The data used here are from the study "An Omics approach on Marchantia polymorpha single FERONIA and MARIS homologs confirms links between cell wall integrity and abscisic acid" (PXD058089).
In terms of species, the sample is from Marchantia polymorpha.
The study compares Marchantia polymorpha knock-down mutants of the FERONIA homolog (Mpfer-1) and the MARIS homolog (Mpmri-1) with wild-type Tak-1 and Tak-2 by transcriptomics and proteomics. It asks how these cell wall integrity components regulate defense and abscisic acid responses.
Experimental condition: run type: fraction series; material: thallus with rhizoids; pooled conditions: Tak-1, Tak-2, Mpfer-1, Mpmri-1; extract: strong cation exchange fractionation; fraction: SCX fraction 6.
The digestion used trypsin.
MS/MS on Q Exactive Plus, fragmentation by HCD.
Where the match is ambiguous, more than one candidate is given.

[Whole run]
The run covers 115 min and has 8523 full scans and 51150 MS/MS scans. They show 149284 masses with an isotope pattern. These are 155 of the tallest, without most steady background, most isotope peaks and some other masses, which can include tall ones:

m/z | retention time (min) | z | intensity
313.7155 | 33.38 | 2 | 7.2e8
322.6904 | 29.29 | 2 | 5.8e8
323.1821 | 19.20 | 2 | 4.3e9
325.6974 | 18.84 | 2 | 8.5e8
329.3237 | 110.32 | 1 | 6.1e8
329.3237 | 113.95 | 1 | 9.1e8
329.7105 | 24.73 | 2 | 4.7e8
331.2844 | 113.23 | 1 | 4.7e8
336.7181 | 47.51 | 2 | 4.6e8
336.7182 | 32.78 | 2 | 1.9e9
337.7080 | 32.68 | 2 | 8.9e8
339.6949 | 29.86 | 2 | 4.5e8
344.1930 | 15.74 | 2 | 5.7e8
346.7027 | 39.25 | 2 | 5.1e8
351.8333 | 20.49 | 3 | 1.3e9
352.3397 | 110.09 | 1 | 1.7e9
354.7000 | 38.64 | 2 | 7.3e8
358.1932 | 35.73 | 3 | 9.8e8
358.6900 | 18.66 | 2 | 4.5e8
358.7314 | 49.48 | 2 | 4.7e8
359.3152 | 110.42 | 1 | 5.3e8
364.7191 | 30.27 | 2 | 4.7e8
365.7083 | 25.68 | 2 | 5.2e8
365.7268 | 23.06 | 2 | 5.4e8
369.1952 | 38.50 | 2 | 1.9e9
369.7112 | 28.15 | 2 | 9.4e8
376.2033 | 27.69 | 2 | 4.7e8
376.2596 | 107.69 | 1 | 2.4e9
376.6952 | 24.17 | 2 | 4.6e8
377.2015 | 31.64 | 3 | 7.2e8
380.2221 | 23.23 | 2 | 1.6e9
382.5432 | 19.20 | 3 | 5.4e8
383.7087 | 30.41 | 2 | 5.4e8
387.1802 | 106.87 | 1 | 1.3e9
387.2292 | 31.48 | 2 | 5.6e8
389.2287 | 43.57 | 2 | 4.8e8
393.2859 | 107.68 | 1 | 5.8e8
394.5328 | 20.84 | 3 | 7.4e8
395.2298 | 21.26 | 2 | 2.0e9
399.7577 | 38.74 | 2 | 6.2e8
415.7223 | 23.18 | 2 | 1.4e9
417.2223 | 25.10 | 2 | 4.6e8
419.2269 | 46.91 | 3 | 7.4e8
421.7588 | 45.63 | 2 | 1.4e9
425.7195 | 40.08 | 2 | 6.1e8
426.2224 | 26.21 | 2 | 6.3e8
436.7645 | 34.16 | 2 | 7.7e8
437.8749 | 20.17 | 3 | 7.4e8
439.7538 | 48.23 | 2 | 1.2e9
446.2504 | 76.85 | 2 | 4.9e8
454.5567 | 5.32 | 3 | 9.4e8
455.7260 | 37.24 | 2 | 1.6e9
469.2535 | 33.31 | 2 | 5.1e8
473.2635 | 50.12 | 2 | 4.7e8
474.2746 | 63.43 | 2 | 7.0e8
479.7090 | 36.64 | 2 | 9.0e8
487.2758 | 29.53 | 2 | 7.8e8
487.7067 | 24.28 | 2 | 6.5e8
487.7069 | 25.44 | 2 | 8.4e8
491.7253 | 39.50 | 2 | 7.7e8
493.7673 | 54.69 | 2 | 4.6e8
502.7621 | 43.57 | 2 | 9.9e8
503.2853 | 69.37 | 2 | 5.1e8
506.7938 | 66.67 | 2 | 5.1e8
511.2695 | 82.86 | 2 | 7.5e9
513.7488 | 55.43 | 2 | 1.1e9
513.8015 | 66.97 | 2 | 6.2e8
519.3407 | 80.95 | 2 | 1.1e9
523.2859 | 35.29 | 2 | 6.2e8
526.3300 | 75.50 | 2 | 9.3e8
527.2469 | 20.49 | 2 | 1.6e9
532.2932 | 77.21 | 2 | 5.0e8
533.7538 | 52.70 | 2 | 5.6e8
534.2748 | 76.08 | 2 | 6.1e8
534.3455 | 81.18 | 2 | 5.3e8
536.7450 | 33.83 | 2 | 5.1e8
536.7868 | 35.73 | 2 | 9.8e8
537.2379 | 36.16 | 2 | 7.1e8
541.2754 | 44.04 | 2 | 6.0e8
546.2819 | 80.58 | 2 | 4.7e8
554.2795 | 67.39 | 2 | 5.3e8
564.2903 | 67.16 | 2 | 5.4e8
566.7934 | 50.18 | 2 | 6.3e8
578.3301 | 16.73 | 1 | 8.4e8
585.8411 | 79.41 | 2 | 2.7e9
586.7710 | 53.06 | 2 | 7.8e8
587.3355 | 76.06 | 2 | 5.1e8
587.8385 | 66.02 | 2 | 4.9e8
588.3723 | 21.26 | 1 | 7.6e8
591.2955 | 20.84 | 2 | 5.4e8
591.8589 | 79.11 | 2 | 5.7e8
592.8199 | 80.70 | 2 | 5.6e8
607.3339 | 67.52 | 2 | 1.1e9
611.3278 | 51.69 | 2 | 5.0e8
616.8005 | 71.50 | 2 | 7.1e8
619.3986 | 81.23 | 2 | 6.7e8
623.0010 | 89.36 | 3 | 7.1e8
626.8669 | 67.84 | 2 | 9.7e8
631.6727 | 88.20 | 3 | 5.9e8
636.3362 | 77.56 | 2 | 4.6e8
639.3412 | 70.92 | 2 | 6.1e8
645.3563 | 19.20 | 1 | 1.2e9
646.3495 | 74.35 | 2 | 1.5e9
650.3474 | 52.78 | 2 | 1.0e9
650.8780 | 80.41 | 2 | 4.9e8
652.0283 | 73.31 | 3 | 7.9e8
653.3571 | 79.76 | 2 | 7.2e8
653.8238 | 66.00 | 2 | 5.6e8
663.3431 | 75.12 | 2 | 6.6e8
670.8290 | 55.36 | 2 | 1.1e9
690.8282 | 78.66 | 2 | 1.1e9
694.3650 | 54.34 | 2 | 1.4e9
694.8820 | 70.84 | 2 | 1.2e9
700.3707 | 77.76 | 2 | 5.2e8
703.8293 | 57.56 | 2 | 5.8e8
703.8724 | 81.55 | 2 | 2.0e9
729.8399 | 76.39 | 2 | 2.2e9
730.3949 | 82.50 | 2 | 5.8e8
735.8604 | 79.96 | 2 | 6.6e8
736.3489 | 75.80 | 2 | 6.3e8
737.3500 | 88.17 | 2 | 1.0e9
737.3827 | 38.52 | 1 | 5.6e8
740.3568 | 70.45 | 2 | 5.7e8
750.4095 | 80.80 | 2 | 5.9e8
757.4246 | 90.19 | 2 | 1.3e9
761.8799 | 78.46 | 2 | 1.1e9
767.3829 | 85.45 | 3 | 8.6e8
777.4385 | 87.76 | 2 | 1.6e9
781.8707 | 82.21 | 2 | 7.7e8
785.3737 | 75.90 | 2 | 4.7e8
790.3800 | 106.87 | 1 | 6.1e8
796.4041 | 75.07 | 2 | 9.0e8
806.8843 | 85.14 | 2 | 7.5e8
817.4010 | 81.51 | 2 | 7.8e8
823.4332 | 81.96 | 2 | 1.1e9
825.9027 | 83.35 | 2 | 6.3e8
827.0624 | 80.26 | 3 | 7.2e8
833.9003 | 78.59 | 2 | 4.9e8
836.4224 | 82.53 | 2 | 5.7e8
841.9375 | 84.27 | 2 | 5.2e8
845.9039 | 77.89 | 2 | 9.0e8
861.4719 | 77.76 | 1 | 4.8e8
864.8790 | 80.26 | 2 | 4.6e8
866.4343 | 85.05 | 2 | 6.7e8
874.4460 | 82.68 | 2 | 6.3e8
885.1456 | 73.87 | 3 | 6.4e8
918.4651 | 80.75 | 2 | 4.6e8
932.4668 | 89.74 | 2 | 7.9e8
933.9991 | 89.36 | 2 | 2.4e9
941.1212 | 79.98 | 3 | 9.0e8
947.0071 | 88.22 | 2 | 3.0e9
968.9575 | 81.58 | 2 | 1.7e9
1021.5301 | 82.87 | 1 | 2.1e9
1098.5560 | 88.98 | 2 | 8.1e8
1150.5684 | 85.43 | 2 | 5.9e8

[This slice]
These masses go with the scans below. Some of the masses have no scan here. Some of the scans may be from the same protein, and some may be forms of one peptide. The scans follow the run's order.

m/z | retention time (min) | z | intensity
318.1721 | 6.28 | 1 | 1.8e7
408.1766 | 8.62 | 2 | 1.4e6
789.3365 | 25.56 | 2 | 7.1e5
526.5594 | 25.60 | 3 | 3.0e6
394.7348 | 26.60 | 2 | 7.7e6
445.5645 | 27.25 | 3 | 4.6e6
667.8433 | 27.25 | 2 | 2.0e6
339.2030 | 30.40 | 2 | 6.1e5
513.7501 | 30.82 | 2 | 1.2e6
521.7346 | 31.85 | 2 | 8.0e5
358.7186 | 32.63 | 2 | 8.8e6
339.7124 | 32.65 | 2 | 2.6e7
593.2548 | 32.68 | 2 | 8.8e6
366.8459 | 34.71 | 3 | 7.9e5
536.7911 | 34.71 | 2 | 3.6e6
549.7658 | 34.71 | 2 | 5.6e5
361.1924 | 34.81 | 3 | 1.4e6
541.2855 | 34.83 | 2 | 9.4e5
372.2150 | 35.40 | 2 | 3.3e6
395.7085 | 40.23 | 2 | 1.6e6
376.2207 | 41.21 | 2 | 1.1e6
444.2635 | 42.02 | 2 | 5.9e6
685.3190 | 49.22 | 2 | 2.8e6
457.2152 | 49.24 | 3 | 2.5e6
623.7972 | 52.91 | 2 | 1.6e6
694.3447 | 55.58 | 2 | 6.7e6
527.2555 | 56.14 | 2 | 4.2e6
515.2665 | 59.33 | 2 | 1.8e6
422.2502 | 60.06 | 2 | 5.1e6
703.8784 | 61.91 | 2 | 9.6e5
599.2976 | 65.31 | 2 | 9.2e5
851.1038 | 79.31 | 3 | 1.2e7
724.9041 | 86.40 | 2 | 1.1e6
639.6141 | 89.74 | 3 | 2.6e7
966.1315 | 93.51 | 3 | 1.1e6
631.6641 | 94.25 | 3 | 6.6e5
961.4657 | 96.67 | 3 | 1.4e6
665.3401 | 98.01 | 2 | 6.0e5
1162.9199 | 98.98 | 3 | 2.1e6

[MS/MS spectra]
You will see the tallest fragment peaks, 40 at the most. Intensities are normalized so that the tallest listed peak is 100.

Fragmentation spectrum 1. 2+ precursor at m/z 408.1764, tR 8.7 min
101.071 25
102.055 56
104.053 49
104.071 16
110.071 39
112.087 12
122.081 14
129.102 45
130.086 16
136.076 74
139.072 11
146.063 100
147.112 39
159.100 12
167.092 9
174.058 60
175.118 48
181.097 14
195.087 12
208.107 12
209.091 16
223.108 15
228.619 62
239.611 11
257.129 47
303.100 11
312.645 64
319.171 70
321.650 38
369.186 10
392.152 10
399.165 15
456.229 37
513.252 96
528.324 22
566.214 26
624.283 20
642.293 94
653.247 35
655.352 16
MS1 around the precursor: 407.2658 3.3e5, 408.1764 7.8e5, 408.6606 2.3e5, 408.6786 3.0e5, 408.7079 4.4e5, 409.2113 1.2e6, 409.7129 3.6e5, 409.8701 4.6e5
Ions assigned: a1 at 146.063 | y5 at 513.252 | y6 at 642.293 | y3 at 319.171 | y6-H2O++ at 312.645 | y4++ at 228.619 | b1 at 174.058 | imm E at 102.055 | imm M at 104.053 | y1 at 175.118 | y5++ at 257.129 | imm H at 110.071 | y6++ at 321.650 | y4 at 456.229 | y6-H2O at 624.283 | internal-GH at 195.087 | imm R-NH3 at 112.087 | b2 at 303.100 | internal-GH-CO at 167.092
Potential peptides:
  [+42.0106]-MEGHGSR | 99%
Protein: Importin N-terminal domain-containing protein (MARPO_0187s0007, A0A2R6W1F3)

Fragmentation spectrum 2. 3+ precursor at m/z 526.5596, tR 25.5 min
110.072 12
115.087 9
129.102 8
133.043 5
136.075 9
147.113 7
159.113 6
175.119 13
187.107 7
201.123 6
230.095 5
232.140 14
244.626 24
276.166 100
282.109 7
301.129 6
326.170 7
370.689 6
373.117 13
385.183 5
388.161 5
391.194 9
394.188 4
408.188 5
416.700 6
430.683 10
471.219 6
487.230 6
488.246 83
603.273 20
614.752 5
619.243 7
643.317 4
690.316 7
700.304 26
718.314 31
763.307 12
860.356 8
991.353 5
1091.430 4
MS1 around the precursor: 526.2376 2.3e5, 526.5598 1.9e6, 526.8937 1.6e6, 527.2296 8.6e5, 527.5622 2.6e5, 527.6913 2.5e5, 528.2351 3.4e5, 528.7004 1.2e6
Ions assigned: y2 at 276.166 | y4 at 488.246 | b7 at 718.314 | b7-H2O at 700.304 | y4++ at 244.626 | y5 at 603.273 | internal-PC[+57.0215]D at 373.117 | y1 at 175.119 | y6 at 763.307 | imm H at 110.072 | y7++ at 430.683 | y3 at 391.194 | imm Y at 136.075 | y7 at 860.356 | b2 at 187.107 | a7 at 690.316 | internal-YH at 301.129 | b4 at 487.230 | a2 at 159.113 | y4-NH3 at 471.219 | internal-SYH at 388.161 | y11++ at 614.752 | b8++ at 408.188 | imm C(cam) at 133.043
Potential peptides:
  VSYHSGSPC[+57.0215]DPDTR | 99%
Protein: FAD dependent oxidoreductase domain-containing protein (AXG93_3545s1080, A0A176VVW4)

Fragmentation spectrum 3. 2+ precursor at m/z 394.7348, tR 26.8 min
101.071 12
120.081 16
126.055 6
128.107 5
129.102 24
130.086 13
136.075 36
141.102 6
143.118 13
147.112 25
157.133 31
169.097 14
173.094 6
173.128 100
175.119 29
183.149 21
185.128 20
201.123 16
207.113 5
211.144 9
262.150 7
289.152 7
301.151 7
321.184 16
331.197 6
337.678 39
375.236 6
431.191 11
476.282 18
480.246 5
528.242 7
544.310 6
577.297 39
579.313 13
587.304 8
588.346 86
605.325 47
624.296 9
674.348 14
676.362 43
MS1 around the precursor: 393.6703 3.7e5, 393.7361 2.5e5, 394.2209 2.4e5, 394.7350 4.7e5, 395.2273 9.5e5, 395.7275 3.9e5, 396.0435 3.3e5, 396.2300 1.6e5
Ions assigned: a2 at 173.128 | y5 at 588.346 | y1 at 175.119 | b2 at 201.123 | internal-VSN at 301.151
Potential peptides:
  TVSNVLR | 60%
  something unlisted | 40%
Protein: Dirigent protein (AXG93_4443s1050, A0A176VX32), if the peptide is right

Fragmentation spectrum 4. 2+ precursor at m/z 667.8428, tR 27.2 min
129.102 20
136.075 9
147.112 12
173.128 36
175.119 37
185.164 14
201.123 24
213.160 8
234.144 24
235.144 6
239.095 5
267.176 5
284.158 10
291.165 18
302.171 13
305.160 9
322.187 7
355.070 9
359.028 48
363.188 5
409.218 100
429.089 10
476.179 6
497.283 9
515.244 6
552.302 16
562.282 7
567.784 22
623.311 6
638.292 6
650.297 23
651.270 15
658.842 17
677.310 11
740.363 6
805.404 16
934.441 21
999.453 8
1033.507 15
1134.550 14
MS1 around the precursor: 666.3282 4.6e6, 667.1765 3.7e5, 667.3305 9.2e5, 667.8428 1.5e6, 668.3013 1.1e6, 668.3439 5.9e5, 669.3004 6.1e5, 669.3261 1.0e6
Ions assigned: a2 at 173.128 | b2 at 201.123 | y2 at 234.144 | y11++ at 567.784 | y9 at 934.441 | y1-H2O at 129.102 | y3 at 291.165 | precursor-H2O++ at 658.842 | y8 at 805.404 | y10 at 1033.507 | b3 at 302.171 | y1 at 147.112 | y7 at 677.310 | b3-H2O at 284.158 | y6 at 562.282
Potential peptides:
  SLTVEKDGVDGSK | 99%
Protein: Pullulanase (AXG93_1130s1110, A0A176VFY2)

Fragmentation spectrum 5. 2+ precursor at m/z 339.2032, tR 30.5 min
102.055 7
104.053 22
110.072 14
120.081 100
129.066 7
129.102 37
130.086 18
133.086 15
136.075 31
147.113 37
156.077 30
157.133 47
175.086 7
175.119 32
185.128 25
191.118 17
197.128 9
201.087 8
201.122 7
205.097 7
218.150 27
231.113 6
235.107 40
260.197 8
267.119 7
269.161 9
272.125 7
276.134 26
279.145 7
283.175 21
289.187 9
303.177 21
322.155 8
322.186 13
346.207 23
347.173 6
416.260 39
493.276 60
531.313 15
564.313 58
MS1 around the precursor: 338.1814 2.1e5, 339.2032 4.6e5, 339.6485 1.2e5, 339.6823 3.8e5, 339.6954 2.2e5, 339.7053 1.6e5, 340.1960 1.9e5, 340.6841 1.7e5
Ions assigned: imm F at 120.081 | y5 at 493.276 | y6 at 564.313 | a2 at 157.133 | y1 at 147.113 | y1-H2O at 129.102 | y2 at 218.150 | internal-AFG at 276.134 | b2 at 185.128 | y4 at 346.207 | y1-NH3 at 130.086 | y3 at 289.187 | y2-NH3 at 201.122 | internal-FG at 205.097 | internal-GA at 129.066 | internal-AFGA at 347.173
Potential peptides:
  IAFGAAK | 98%
Protein: non-specific serine/threonine protein kinase (AXG93_1962s1450, A0A176WDH3)

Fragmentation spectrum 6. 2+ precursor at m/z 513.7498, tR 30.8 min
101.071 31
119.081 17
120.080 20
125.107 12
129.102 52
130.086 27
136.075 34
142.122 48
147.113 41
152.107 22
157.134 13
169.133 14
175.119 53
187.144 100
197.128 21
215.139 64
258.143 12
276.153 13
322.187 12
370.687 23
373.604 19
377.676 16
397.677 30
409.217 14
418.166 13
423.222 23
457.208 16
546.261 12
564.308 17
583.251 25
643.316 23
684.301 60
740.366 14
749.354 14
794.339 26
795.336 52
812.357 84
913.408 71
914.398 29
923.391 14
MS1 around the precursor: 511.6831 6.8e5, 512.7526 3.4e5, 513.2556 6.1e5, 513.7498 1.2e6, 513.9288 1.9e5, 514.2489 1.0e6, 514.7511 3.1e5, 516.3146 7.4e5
Ions assigned: a2 at 187.144 | y6 at 812.357 | y7 at 913.408 | b2 at 215.139 | y5 at 684.301 | y1-H2O at 129.102 | y6-NH3 at 795.336 | y1 at 147.113 | imm Q at 101.071 | y6-H2O++ at 397.677 | y1-NH3 at 130.086 | y4 at 583.251 | y3 at 423.222 | b2-H2O at 197.128 | imm F at 120.080 | y7++ at 457.208 | y2 at 276.153 | y2-H2O at 258.143
Potential peptides:
  LTQTC[+57.0215]FEK | 99%
Protein: Mitochondrial import inner membrane translocase subunit (AXG93_3893s1040, A0A176WA86)

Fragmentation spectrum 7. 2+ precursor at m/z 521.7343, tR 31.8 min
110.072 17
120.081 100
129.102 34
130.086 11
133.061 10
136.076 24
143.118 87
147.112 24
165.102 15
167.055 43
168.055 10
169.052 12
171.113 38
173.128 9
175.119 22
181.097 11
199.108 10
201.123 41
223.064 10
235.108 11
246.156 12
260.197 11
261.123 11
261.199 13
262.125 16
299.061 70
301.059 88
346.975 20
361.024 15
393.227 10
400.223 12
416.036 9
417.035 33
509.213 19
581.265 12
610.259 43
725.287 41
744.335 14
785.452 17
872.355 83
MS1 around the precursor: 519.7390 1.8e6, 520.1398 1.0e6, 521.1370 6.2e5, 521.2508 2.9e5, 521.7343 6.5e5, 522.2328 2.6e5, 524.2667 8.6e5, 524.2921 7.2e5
Ions assigned: imm F at 120.081 | a2 at 143.118 | y7 at 872.355 | y5 at 610.259 | y6 at 725.287 | b2 at 171.113 | y1 at 175.119 | y4 at 509.213
Potential peptides:
  AVFDTSC[+57.0215]SR | 95%
Protein: Iron hydrogenase small subunit domain-containing protein (AXG93_4548s1150, A0A176W8K2)

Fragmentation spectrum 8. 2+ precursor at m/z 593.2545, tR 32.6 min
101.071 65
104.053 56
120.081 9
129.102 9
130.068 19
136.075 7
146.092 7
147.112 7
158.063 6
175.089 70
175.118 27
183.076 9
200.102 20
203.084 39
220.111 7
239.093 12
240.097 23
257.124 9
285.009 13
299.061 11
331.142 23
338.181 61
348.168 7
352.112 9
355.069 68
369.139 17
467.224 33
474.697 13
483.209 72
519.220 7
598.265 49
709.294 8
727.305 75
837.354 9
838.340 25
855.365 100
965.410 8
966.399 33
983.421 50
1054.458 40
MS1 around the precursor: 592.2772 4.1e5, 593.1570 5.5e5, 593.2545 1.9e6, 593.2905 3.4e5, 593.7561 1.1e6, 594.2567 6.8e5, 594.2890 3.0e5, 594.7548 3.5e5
Ions assigned: y6 at 855.365 | y5 at 727.305 | y7-H2O++ at 483.209 | a2 at 175.089 | imm Q at 101.071 | y2 at 338.181 | imm M at 104.053 | y7 at 983.421 | y4 at 598.265 | y8 at 1054.458 | b2 at 203.084 | y7-NH3 at 966.399 | y3 at 467.224 | y1 at 175.118 | y6-NH3 at 838.340 | b3 at 331.142 | internal-AQ at 200.102 | y6-H2O at 837.354 | internal-QQ at 257.124 | y5-H2O at 709.294 | y7-H2O at 965.410 | y8-NH3++ at 519.220 | imm Y at 136.075
Potential peptides:
  MAQQEMEYR | 99%
Protein: Mitochondrial import inner membrane translocase subunit (AXG93_3893s1040, A0A176WA86)

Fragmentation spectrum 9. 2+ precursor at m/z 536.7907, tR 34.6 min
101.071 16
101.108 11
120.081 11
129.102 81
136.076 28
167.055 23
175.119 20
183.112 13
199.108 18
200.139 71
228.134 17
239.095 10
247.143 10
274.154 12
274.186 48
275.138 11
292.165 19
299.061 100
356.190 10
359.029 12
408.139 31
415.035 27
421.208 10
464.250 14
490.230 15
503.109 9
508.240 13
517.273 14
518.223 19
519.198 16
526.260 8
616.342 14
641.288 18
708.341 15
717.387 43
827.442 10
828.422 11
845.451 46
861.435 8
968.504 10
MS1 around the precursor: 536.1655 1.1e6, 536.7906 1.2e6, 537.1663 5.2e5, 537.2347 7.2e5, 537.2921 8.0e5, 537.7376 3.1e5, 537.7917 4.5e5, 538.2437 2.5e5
Ions assigned: a2 at 200.139 | y2 at 274.186 | y7 at 845.451 | y6 at 717.387 | y1 at 175.119 | b2 at 228.134 | imm Q at 101.071 | y4 at 517.273 | y5 at 616.342 | y7-NH3 at 828.422 | b3 at 356.190 | y7-H2O at 827.442
Potential peptides:
  NLQTVQDVR | 99%
Protein: Probable acetate kinase (AXG93_4537s1030, A0A176VRW3)

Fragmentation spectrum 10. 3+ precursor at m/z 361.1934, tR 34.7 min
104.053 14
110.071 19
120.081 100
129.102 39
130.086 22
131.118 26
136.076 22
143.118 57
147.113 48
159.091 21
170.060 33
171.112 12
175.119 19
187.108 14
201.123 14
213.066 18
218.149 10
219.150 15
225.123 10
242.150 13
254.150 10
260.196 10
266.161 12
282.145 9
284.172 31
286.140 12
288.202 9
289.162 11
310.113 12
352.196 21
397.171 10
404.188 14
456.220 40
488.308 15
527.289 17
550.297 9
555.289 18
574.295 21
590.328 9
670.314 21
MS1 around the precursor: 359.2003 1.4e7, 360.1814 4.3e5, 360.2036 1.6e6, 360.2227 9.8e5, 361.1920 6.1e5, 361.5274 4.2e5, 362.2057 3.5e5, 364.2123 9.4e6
Ions assigned: y1 at 147.113 | y4 at 456.220 | y1-H2O at 129.102 | y2 at 284.172 | y1-NH3 at 130.086 | y6 at 670.314 | imm H at 110.071 | y5 at 555.289 | b2 at 242.150 | internal-GDH at 310.113 | internal-GLD at 286.140 | y2-H2O at 266.161 | b2-NH3 at 225.123 | b3-NH3 at 282.145
Potential peptides:
  LQGLDVGDHK | 99%
Protein: Probable acetate kinase (AXG93_4537s1030, A0A176VRW3)

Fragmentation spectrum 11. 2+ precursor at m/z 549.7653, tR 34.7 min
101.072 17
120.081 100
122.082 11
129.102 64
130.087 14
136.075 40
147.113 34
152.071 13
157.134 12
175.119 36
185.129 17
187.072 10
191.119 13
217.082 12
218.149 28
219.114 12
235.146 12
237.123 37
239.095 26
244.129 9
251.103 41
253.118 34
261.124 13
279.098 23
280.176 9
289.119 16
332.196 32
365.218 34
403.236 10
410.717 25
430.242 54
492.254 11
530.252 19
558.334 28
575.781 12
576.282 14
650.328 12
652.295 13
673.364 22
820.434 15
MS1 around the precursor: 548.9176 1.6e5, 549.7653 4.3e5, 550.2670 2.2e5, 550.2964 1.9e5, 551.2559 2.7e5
Ions assigned: imm F at 120.081 | y4 at 430.242 | a2 at 251.103 | imm Y at 136.075 | y1 at 175.119 | y5 at 558.334 | y7++ at 410.717 | b2 at 279.098 | y6 at 673.364 | y7 at 820.434 | y8++ at 492.254 | internal-DK at 244.129
Potential peptides:
  DYFDKPTGR | 99%
Protein: GDSL esterase/lipase (AXG93_3524s1180, A0A176WTA8)

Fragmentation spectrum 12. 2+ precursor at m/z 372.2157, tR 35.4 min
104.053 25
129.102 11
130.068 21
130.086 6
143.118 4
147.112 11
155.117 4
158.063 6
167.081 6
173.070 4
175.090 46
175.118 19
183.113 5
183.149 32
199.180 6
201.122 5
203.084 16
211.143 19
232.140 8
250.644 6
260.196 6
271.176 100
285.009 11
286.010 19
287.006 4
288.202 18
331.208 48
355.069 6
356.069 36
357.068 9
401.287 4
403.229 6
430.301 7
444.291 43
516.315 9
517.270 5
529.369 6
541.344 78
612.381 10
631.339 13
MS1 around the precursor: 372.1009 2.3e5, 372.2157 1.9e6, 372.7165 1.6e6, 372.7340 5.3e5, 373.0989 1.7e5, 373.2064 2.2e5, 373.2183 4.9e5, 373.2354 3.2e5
Ions assigned: y5++ at 271.176 | y5 at 541.344 | y3 at 331.208 | a2 at 175.090 | y4 at 444.291 | internal-PL-CO at 183.149 | imm M at 104.053 | y1 at 175.118 | internal-PL at 211.143 | b2 at 203.084 | y6 at 612.381 | y2 at 232.140
Potential peptides:
  MAPLVGR | 99%
Protein: FAD dependent oxidoreductase domain-containing protein (AXG93_3545s1080, A0A176VVW4)

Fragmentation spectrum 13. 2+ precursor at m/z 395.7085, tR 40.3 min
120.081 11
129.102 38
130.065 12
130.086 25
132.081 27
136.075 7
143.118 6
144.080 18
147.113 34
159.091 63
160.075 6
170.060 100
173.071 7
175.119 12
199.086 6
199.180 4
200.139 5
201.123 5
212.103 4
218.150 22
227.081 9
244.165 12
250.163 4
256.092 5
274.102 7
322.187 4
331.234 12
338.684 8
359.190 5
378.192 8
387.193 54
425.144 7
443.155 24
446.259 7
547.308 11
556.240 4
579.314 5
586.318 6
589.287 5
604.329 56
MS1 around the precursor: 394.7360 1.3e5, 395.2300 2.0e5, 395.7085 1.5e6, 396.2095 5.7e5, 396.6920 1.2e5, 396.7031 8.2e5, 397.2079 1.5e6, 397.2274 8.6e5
Ions assigned: imm W at 159.091 | y6 at 604.329 | precursor-NH3++ at 387.193 | y1-H2O at 129.102 | y1 at 147.113 | y1-NH3 at 130.086 | y2 at 218.150 | y3 at 331.234 | y5 at 547.308 | y4 at 446.259 | internal-GTD at 274.102 | y6-H2O at 586.318 | internal-GTD-H2O at 256.092 | y2-H2O at 200.139 | y2-NH3 at 201.123
Potential peptides:
  WGTDLAK | 98%
Protein: GDSL esterase/lipase (AXG93_3524s1180, A0A176WTA8)

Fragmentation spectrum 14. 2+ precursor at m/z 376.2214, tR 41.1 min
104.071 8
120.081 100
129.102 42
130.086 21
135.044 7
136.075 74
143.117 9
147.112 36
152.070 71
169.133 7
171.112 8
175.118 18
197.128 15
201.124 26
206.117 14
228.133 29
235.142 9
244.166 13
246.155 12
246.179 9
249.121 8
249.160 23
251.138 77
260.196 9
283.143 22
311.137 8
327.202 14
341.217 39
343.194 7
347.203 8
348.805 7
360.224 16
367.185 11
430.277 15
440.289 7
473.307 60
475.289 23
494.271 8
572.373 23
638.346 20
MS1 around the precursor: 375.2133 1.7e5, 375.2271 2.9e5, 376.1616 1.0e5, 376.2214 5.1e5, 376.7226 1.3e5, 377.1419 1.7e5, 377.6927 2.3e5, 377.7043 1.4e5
Ions assigned: no ion series assigned
Potential peptides: unidentified

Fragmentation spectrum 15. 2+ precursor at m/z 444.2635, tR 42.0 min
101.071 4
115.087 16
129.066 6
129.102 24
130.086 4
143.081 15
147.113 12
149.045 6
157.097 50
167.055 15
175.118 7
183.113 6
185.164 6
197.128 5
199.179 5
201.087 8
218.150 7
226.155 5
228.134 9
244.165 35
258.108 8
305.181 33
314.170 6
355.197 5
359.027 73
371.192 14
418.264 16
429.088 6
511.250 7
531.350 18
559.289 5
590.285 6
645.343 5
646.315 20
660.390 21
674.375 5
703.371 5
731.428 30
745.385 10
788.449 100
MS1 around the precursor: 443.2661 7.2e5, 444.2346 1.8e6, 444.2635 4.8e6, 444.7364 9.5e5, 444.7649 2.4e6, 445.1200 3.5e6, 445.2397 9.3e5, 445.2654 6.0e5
Ions assigned: y8 at 788.449 | b2 at 157.097 | y3 at 305.181 | y7 at 731.428 | a2 at 129.102 | y6 at 660.390 | y5 at 531.350 | y4 at 418.264 | internal-GAEL at 371.192 | y1 at 147.113 | b3 at 228.134 | internal-GAE at 258.108 | internal-AE at 201.087 | y2 at 218.150 | internal-AEL at 314.170 | internal-GA at 129.066 | y1-NH3 at 130.086 | internal-GA-CO at 101.071
Potential peptides:
  VGAELISAK | 99%
Protein: FAD dependent oxidoreductase domain-containing protein (AXG93_3545s1080, A0A176VVW4)

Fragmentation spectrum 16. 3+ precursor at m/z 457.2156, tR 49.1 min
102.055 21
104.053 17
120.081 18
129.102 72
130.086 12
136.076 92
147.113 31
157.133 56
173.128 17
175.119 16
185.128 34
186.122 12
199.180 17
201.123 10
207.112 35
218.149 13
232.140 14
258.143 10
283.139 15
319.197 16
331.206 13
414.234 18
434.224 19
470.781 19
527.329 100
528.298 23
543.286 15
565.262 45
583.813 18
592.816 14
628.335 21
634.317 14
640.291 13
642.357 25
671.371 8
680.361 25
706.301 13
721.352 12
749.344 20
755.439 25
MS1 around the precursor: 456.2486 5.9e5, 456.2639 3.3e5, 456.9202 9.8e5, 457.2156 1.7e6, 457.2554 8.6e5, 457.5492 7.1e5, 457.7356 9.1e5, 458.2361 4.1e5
Ions assigned: y1-H2O at 129.102 | y5 at 565.262 | y1 at 147.113 | imm E at 102.055 | y4 at 434.224 | imm F at 120.081 | imm M at 104.053 | y3 at 319.197 | y5++ at 283.139 | b6 at 706.301 | y2 at 218.149 | y7 at 721.352 | y1-NH3 at 130.086 | y2-NH3 at 201.123
Potential peptides:
  DKEFEGVMDTAK | 99%
Protein: Pullulanase (AXG93_1130s1110, A0A176VFY2)

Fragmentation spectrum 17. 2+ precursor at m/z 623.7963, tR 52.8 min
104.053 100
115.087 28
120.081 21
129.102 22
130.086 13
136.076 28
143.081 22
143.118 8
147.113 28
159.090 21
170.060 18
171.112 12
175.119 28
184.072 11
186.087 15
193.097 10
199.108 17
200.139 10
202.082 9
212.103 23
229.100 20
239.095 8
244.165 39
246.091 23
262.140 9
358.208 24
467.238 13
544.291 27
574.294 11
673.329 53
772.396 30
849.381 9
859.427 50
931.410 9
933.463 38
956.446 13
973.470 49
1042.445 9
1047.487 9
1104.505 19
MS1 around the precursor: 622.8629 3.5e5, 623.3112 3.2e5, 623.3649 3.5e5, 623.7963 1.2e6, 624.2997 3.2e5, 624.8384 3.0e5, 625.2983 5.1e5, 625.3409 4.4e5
Ions assigned: imm M at 104.053 | y5 at 673.329 | y7 at 859.427 | y8 at 973.470 | y2 at 244.165 | y6 at 772.396 | y1 at 147.113 | a2 at 115.087 | y4 at 544.291 | y3 at 358.208 | internal-MN at 246.091 | internal-NP at 212.103 | b2 at 143.081 | y1-H2O at 129.102 | imm W at 159.090 | y9 at 1104.505 | y8-NH3 at 956.446 | y1-NH3 at 130.086 | internal-NS-H2O at 184.072 | internal-NS at 202.082
Potential peptides:
  AAMNSVEWNPK | 99%
Protein: Uncharacterized protein (AXG93_4193s1020, A0A176W599)

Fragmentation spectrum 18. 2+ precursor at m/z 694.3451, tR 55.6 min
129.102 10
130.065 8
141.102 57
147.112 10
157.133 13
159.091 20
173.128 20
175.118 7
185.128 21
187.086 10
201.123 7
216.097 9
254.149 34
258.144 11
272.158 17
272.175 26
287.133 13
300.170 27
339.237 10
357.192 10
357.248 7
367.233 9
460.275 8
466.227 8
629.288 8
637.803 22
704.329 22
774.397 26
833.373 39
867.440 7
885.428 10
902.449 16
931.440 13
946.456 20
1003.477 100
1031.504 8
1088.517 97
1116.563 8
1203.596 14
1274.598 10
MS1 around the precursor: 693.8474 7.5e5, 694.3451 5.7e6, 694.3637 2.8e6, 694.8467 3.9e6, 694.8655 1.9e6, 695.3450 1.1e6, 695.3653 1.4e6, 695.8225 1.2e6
Ions assigned: y10 at 1088.517 | b2 at 300.170 | a2 at 272.175 | y7 at 774.397 | y11++ at 637.803 | imm W at 159.091 | y8 at 902.449 | y2-H2O at 258.144 | y11 at 1274.598 | y1 at 147.112 | b3 at 357.192 | y1-H2O at 129.102 | y8-NH3 at 885.428 | y11-NH3++ at 629.288 | y9 at 1031.504 | y4 at 460.275
Potential peptides:
  IWGEQGQEALEK | 99%
Protein: NEDD8-activating enzyme E1 regulatory subunit (Mp_1g05130, A0AAF6ALN7)
Another precursor seems to contribute: LASIGLENTEANR, charge 2, m/z 694.36; its peaks: y1 at 175.118 | b2 at 185.128 | b3 at 272.158 | y6 at 704.329 | y7 at 833.373 | y8 at 946.456 | y9 at 1003.477 | y10 at 1116.563 | y11 at 1203.596

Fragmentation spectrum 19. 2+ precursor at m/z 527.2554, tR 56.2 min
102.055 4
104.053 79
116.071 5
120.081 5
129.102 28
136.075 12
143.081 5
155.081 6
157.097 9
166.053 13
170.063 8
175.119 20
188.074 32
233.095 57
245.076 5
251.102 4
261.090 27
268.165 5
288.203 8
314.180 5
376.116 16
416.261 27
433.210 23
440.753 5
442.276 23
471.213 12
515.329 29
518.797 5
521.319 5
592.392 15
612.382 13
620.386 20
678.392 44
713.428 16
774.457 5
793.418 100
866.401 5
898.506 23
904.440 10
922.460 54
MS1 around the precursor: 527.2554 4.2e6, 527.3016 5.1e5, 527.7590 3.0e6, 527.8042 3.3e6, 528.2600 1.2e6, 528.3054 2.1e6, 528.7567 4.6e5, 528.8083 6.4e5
Ions assigned: y6 at 793.418 | imm M at 104.053 | a2 at 233.095 | y7 at 922.460 | y5 at 678.392 | y4 at 515.329 | y3 at 416.261 | b2 at 261.090 | y1 at 175.119 | b3 at 376.116 | imm Y at 136.075 | y2 at 288.203 | internal-ED at 245.076 | imm E at 102.055
Potential peptides:
  MEDYVQLR | 99%
Protein: FAD dependent oxidoreductase domain-containing protein (AXG93_3545s1080, A0A176VVW4)
Another precursor seems to contribute: GVGGATGLPIGR, charge 2, m/z 527.80; its peaks: b2 at 157.097 | y4 at 442.276 | y6 at 612.382 | y7 at 713.428 | y10 at 898.506

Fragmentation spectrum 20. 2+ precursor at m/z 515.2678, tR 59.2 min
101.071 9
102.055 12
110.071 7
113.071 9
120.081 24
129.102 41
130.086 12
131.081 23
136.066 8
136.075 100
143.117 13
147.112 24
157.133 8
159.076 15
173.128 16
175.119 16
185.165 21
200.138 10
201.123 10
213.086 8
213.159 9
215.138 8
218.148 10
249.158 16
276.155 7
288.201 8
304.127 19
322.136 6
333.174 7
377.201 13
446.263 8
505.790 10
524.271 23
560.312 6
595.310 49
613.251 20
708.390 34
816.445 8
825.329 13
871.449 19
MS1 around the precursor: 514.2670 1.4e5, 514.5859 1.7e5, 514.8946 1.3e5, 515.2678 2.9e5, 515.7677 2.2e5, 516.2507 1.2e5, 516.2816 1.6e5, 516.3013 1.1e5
Ions assigned: imm Y at 136.075 | y5 at 595.310 | y1-H2O at 129.102 | y6 at 708.390 | imm F at 120.081 | y1 at 147.112 | y4 at 524.271 | a2 at 131.081 | y7 at 871.449 | b3-H2O at 304.127 | b2 at 159.076 | y3 at 377.201 | y1-NH3 at 130.086 | imm E at 102.055 | y2 at 276.155 | b3 at 322.136
Potential peptides:
  GTYLAFTEK | 99%
Protein: Pullulanase (AXG93_1130s1110, A0A176VFY2)

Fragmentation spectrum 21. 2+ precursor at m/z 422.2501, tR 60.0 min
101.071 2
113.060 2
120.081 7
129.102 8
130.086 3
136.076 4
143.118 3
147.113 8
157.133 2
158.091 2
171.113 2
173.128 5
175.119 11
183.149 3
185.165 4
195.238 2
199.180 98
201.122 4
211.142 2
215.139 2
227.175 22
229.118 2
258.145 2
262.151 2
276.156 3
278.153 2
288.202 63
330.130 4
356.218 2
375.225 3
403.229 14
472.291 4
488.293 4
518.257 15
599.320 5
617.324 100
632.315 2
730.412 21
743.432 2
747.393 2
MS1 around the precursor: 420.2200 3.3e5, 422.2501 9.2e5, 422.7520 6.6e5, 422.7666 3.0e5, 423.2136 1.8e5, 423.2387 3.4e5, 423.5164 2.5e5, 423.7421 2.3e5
Ions assigned: y5 at 617.324 | a2 at 199.180 | y2 at 288.202 | b2 at 227.175 | y6 at 730.412 | y4 at 518.257 | y3 at 403.229 | y1 at 175.119 | internal-VDD at 330.130 | internal-DL-CO at 201.122 | y1-NH3 at 158.091 | internal-DL at 229.118
Potential peptides:
  LIVDDLR | 99%
Protein: Pullulanase (AXG93_1130s1110, A0A176VFY2)

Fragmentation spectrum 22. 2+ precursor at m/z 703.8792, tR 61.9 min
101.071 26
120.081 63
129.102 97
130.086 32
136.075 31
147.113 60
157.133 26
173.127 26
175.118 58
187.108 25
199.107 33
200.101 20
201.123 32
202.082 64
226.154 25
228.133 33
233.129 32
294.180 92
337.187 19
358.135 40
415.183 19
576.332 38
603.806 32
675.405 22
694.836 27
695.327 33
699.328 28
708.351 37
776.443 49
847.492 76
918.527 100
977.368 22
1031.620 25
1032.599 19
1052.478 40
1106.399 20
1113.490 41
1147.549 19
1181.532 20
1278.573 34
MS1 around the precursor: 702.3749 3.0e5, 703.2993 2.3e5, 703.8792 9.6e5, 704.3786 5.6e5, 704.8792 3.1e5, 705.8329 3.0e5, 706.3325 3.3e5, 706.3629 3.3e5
Ions assigned: y9 at 918.527 | y1-H2O at 129.102 | y8 at 847.492 | b2 at 202.082 | y1 at 147.113 | y7 at 776.443 | b4-H2O at 358.135 | y5 at 576.332 | y1-NH3 at 130.086 | imm Q at 101.071 | y10 at 1031.620 | y6 at 675.405
Potential peptides:
  SNSSLAATVSTLQK | 99%
Protein: FAD dependent oxidoreductase domain-containing protein (AXG93_3545s1080, A0A176VVW4)

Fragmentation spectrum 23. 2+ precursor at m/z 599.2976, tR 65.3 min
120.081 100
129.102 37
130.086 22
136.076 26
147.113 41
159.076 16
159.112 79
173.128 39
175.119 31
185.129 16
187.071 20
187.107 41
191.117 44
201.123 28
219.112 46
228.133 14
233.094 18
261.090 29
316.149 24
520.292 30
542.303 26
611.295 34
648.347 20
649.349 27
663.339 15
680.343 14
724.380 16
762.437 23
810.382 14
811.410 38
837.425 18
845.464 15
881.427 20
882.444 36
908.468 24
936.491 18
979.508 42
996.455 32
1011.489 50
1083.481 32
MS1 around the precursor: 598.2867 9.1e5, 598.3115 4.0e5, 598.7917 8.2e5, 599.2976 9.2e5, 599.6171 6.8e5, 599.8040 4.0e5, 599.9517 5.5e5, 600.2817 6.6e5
Ions assigned: a2 at 159.112 | y8 at 1011.489 | b2 at 187.107 | y6 at 811.410 | y7 at 882.444 | y4 at 611.295 | y1 at 175.119 | imm Y at 136.076 | b3 at 316.149 | y5 at 724.380
Potential peptides:
  SVEASLYC[+57.0215]IR | 99%
Protein: Importin N-terminal domain-containing protein (MARPO_0187s0007, A0A2R6W1F3)

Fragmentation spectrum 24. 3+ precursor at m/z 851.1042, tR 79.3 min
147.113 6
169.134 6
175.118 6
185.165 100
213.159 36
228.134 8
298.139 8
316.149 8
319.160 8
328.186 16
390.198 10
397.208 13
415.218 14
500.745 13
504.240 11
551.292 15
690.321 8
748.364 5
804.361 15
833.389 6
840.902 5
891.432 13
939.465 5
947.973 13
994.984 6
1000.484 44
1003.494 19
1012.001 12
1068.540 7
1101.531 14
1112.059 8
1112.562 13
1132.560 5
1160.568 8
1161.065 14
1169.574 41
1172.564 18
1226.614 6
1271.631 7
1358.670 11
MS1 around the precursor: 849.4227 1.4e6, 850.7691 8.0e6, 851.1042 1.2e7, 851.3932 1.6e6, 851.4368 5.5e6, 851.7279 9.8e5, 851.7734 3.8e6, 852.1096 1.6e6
Ions assigned: no ion series assigned
Potential peptides: unassigned

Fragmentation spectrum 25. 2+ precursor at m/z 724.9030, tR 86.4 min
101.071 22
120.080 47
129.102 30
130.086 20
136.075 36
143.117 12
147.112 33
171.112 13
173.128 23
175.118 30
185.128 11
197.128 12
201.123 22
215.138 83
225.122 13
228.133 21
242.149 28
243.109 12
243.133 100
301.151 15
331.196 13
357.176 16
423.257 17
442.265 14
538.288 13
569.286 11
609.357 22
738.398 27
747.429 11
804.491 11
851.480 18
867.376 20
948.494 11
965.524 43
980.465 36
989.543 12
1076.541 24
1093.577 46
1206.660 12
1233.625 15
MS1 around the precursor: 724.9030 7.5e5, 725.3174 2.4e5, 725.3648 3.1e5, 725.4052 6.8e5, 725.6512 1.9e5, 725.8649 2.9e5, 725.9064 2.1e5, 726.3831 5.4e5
Ions assigned: b2 at 243.133 | a2 at 215.138 | y9 at 1093.577 | y8 at 965.524 | imm Y at 136.075 | y1 at 147.112 | y1-H2O at 129.102 | internal-IQ at 242.149 | y6 at 738.398 | imm Q at 101.071 | y5 at 609.357 | internal-NL at 228.133 | y1-NH3 at 130.086 | y7 at 851.480 | y3 at 423.257 | internal-NLE at 357.176 | b2-H2O at 225.122 | y9-H2O++ at 538.288 | y10 at 1206.660 | internal-QN at 243.109 | y8-NH3 at 948.494
Potential peptides:
  ELIQNLESVYLK | 99%
Protein: Iron hydrogenase small subunit domain-containing protein (AXG93_4548s1150, A0A176W8K2)

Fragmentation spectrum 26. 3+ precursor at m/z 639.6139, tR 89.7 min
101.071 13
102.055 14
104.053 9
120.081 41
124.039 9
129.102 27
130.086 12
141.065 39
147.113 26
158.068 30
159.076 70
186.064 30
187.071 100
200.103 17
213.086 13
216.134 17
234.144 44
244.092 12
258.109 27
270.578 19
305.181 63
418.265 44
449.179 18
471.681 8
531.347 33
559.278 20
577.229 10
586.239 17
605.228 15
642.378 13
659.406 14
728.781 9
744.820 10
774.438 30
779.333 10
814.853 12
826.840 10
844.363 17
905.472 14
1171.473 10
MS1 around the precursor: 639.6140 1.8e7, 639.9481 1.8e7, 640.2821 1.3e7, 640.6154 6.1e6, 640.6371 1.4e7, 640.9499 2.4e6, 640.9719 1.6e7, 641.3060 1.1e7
Ions assigned: no ion series assigned
Potential peptides: no peptide assigned

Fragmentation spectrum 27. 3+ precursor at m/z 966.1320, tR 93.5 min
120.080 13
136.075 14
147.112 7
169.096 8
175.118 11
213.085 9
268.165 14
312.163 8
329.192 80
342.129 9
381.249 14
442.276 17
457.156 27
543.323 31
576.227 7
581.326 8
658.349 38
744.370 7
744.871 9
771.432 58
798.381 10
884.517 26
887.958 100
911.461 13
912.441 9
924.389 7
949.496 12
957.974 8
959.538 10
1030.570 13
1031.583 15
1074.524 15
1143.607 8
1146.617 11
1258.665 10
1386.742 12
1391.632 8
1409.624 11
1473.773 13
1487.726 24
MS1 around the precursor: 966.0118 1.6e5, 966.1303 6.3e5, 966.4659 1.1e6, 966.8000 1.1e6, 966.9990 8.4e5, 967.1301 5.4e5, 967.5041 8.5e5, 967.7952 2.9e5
Ions assigned: y3 at 329.192 | y7 at 771.432 | y6 at 658.349 | y5 at 543.323 | internal-PDED at 457.156 | y8 at 884.517 | y13 at 1487.726 | y4 at 442.276 | b10 at 1074.524 | y9 at 1031.583 | imm Y at 136.075 | b4 at 381.249 | b3 at 268.165 | b9 at 911.461 | imm F at 120.080 | y10 at 1146.617 | y1 at 175.118 | b8 at 798.381 | internal-PDE at 342.129 | internal-PD at 213.085 | y13++ M+1 at 744.871 | b2 at 169.096 | y3-NH3 at 312.163 | b6 at 581.326 | b13-H2O at 1391.632 | y13++ at 744.370
Potential peptides:
  APVLAEGC[+57.0215]LYSM[+15.9949]TPDEDFIIDTLPGR | 99%
Protein: FAD dependent oxidoreductase domain-containing protein (AXG93_3545s1080, A0A176VVW4)

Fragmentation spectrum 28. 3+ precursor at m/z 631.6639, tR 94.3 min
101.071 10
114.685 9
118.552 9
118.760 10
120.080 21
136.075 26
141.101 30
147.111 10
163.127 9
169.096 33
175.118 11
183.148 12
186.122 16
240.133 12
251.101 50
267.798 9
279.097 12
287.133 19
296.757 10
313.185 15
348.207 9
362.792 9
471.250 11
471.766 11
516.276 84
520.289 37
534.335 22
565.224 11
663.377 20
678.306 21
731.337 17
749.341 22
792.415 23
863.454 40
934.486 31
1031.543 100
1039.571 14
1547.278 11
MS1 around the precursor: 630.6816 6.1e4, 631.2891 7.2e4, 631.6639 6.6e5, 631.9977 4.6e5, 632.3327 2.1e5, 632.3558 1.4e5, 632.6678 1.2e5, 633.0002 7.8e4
Ions assigned: y9 at 1031.543 | y9++ at 516.276 | a2 at 251.101 | y7 at 863.454 | internal-PA at 169.096 | y8 at 934.486 | internal-PA-CO at 141.101 | imm Y at 136.075 | y6 at 792.415 | y4 at 534.335 | b7 at 749.341 | b6 at 678.306 | imm F at 120.080 | y5 at 663.377 | internal-SAQ at 287.133 | b7-H2O at 731.337 | internal-AQL at 313.185 | internal-PAA at 240.133 | b2 at 279.097 | b5 at 565.224 | y1 at 175.118 | imm Q at 101.071
Potential peptides:
  DYSAQLAIPAAEEFVLR | 99%
Protein: FAD dependent oxidoreductase domain-containing protein (AXG93_3545s1080, A0A176VVW4)

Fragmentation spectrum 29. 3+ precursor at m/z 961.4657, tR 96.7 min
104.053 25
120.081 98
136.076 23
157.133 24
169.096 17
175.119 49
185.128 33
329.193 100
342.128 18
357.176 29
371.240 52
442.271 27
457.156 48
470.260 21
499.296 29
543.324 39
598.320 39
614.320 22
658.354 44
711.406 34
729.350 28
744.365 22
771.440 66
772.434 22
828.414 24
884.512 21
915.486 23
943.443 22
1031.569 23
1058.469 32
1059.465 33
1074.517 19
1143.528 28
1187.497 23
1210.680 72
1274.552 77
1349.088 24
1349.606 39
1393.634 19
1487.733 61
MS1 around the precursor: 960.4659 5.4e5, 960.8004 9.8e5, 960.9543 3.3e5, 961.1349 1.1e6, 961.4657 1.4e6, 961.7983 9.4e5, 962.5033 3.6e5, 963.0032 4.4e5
Ions assigned: y3 at 329.193 | imm F at 120.081 | y7 at 771.440 | y13 at 1487.733 | y1 at 175.119 | internal-PDED at 457.156 | y6 at 658.354 | y5 at 543.324 | internal-LA at 185.128 | b11-H2O at 1143.528 | y4 at 442.271 | imm M at 104.053 | internal-LA-CO at 157.133 | y9 at 1031.569 | imm Y at 136.076 | y13++ at 744.365 | y8 at 884.512 | b10 at 1074.517 | b13 at 1393.634 | internal-PDE at 342.128 | b2 at 169.096
Potential peptides:
  APVLAEGC[+57.0215]LYSMTPDEDFIIDTLPGR picked at isotope +2 | 90%
Protein: FAD dependent oxidoreductase domain-containing protein (AXG93_3545s1080, A0A176VVW4)

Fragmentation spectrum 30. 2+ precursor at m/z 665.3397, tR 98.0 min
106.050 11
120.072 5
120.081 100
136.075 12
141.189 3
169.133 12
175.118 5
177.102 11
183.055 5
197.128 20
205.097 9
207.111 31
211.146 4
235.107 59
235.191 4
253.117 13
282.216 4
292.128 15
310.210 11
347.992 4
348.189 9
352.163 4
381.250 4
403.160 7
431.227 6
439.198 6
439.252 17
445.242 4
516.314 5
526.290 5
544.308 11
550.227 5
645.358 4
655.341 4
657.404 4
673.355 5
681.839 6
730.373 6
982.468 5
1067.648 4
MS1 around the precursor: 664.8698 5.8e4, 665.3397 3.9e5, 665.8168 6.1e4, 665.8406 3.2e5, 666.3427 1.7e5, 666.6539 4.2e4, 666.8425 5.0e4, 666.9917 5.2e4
Ions assigned: no ion series assigned
Potential peptides: unidentified

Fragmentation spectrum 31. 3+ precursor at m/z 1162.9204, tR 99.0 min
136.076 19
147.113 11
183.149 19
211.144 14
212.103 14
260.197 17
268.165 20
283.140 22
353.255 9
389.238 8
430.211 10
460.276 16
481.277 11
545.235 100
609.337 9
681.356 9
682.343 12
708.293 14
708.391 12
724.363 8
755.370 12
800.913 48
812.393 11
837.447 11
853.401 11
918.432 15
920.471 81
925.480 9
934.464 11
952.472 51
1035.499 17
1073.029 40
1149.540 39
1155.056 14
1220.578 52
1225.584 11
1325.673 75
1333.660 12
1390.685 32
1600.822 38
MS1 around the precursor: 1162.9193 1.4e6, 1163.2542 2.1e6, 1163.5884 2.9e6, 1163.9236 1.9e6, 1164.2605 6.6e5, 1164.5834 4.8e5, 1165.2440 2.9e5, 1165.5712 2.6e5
Ions assigned: no ion series assigned
Potential peptides: unassigned

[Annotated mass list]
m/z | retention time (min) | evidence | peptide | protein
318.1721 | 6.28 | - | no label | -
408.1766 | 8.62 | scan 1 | [+42.0106]-MEGHGSR | Importin N-terminal domain-containing protein (A0A2R6W1F3)
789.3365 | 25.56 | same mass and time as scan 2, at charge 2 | VSYHSGSPC[+57.0215]DPDTR | FAD dependent oxidoreductase domain-containing protein (A0A176VVW4)
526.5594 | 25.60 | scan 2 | VSYHSGSPC[+57.0215]DPDTR | FAD dependent oxidoreductase domain-containing protein (A0A176VVW4)
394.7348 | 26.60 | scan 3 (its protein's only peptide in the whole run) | TVSNVLR (uncertain) | Dirigent protein (A0A176VX32), if the peptide is right (rests on one peptide)
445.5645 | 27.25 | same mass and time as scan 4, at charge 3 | SLTVEKDGVDGSK | Pullulanase (A0A176VFY2)
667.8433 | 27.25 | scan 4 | SLTVEKDGVDGSK | Pullulanase (A0A176VFY2)
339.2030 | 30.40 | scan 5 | IAFGAAK | non-specific serine/threonine protein kinase (A0A176WDH3)
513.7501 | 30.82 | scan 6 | LTQTC[+57.0215]FEK | Mitochondrial import inner membrane translocase subunit (A0A176WA86)
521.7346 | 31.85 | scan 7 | AVFDTSC[+57.0215]SR | Iron hydrogenase small subunit domain-containing protein (A0A176W8K2)
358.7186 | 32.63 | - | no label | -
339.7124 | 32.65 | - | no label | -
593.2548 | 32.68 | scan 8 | MAQQEMEYR | Mitochondrial import inner membrane translocase subunit (A0A176WA86)
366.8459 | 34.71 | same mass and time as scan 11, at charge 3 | DYFDKPTGR | GDSL esterase/lipase (A0A176WTA8)
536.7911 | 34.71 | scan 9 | NLQTVQDVR | Probable acetate kinase (A0A176VRW3)
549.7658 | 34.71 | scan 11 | DYFDKPTGR | GDSL esterase/lipase (A0A176WTA8)
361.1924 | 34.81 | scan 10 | LQGLDVGDHK | Probable acetate kinase (A0A176VRW3)
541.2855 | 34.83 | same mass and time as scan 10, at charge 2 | LQGLDVGDHK | Probable acetate kinase (A0A176VRW3)
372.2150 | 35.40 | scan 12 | MAPLVGR | FAD dependent oxidoreductase domain-containing protein (A0A176VVW4)
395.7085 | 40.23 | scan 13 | WGTDLAK | GDSL esterase/lipase (A0A176WTA8)
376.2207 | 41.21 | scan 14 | no label | -
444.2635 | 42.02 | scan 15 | VGAELISAK | FAD dependent oxidoreductase domain-containing protein (A0A176VVW4)
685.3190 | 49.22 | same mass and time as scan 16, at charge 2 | DKEFEGVMDTAK | Pullulanase (A0A176VFY2)
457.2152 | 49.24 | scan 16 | DKEFEGVMDTAK | Pullulanase (A0A176VFY2)
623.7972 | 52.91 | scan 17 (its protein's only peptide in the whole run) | AAMNSVEWNPK | Uncharacterized protein (A0A176W599) (rests on one peptide)
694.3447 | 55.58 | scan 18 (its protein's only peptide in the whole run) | IWGEQGQEALEK | NEDD8-activating enzyme E1 regulatory subunit (A0AAF6ALN7) (rests on one peptide)
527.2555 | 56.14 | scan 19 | MEDYVQLR | FAD dependent oxidoreductase domain-containing protein (A0A176VVW4)
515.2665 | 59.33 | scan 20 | GTYLAFTEK | Pullulanase (A0A176VFY2)
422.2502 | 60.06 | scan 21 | LIVDDLR | Pullulanase (A0A176VFY2)
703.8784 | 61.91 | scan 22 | SNSSLAATVSTLQK | FAD dependent oxidoreductase domain-containing protein (A0A176VVW4)
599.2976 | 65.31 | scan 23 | SVEASLYC[+57.0215]IR | Importin N-terminal domain-containing protein (A0A2R6W1F3)
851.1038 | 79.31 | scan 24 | no label | -
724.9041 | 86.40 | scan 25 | ELIQNLESVYLK | Iron hydrogenase small subunit domain-containing protein (A0A176W8K2)
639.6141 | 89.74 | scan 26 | no label | -
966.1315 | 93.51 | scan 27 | APVLAEGC[+57.0215]LYSM[+15.9949]TPDEDFIIDTLPGR | FAD dependent oxidoreductase domain-containing protein (A0A176VVW4)
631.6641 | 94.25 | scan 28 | DYSAQLAIPAAEEFVLR | FAD dependent oxidoreductase domain-containing protein (A0A176VVW4)
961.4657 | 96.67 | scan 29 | APVLAEGC[+57.0215]LYSMTPDEDFIIDTLPGR picked at isotope +2 | FAD dependent oxidoreductase domain-containing protein (A0A176VVW4)
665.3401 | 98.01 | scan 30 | no label | -
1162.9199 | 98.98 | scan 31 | no label | -

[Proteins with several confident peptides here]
- Scans 1 and 23: 2 peptides of Importin N-terminal domain-containing protein (MARPO_0187s0007, A0A2R6W1F3). These scans cover residues 1-7 and 479-488 of its 989 residues.
- Scans 2, 12, 15, 19, 22, 27, 28 and 29: 7 peptides of FAD dependent oxidoreductase domain-containing protein (AXG93_3545s1080, A0A176VVW4). These scans cover residues 148-156, 294-310, 419-426, 712-725, 889-902, 931-956 and 973-979 of its 1030 residues.
- Scans 4, 16, 20 and 21: 4 peptides of Pullulanase (AXG93_1130s1110, A0A176VFY2). These scans cover residues 321-332, 686-694, 862-868 and 901-913 of its 1293 residues.
- Scans 6 and 8: 2 peptides of Mitochondrial import inner membrane translocase subunit (AXG93_3893s1040, A0A176WA86). These scans cover residues 21-29 and 36-43 of its 95 residues.
- Scans 7 and 25: 2 peptides of Iron hydrogenase small subunit domain-containing protein (AXG93_4548s1150, A0A176W8K2). These scans cover residues 186-194 and 469-480 of its 531 residues.
- Scans 9 and 10: 2 peptides of Probable acetate kinase (AXG93_4537s1030, A0A176VRW3). These scans cover residues 50-68 of its 407 residues.
- Scans 11 and 13: 2 peptides of GDSL esterase/lipase (AXG93_3524s1180, A0A176WTA8). These scans cover residues 69-77 and 150-156 of its 396 residues.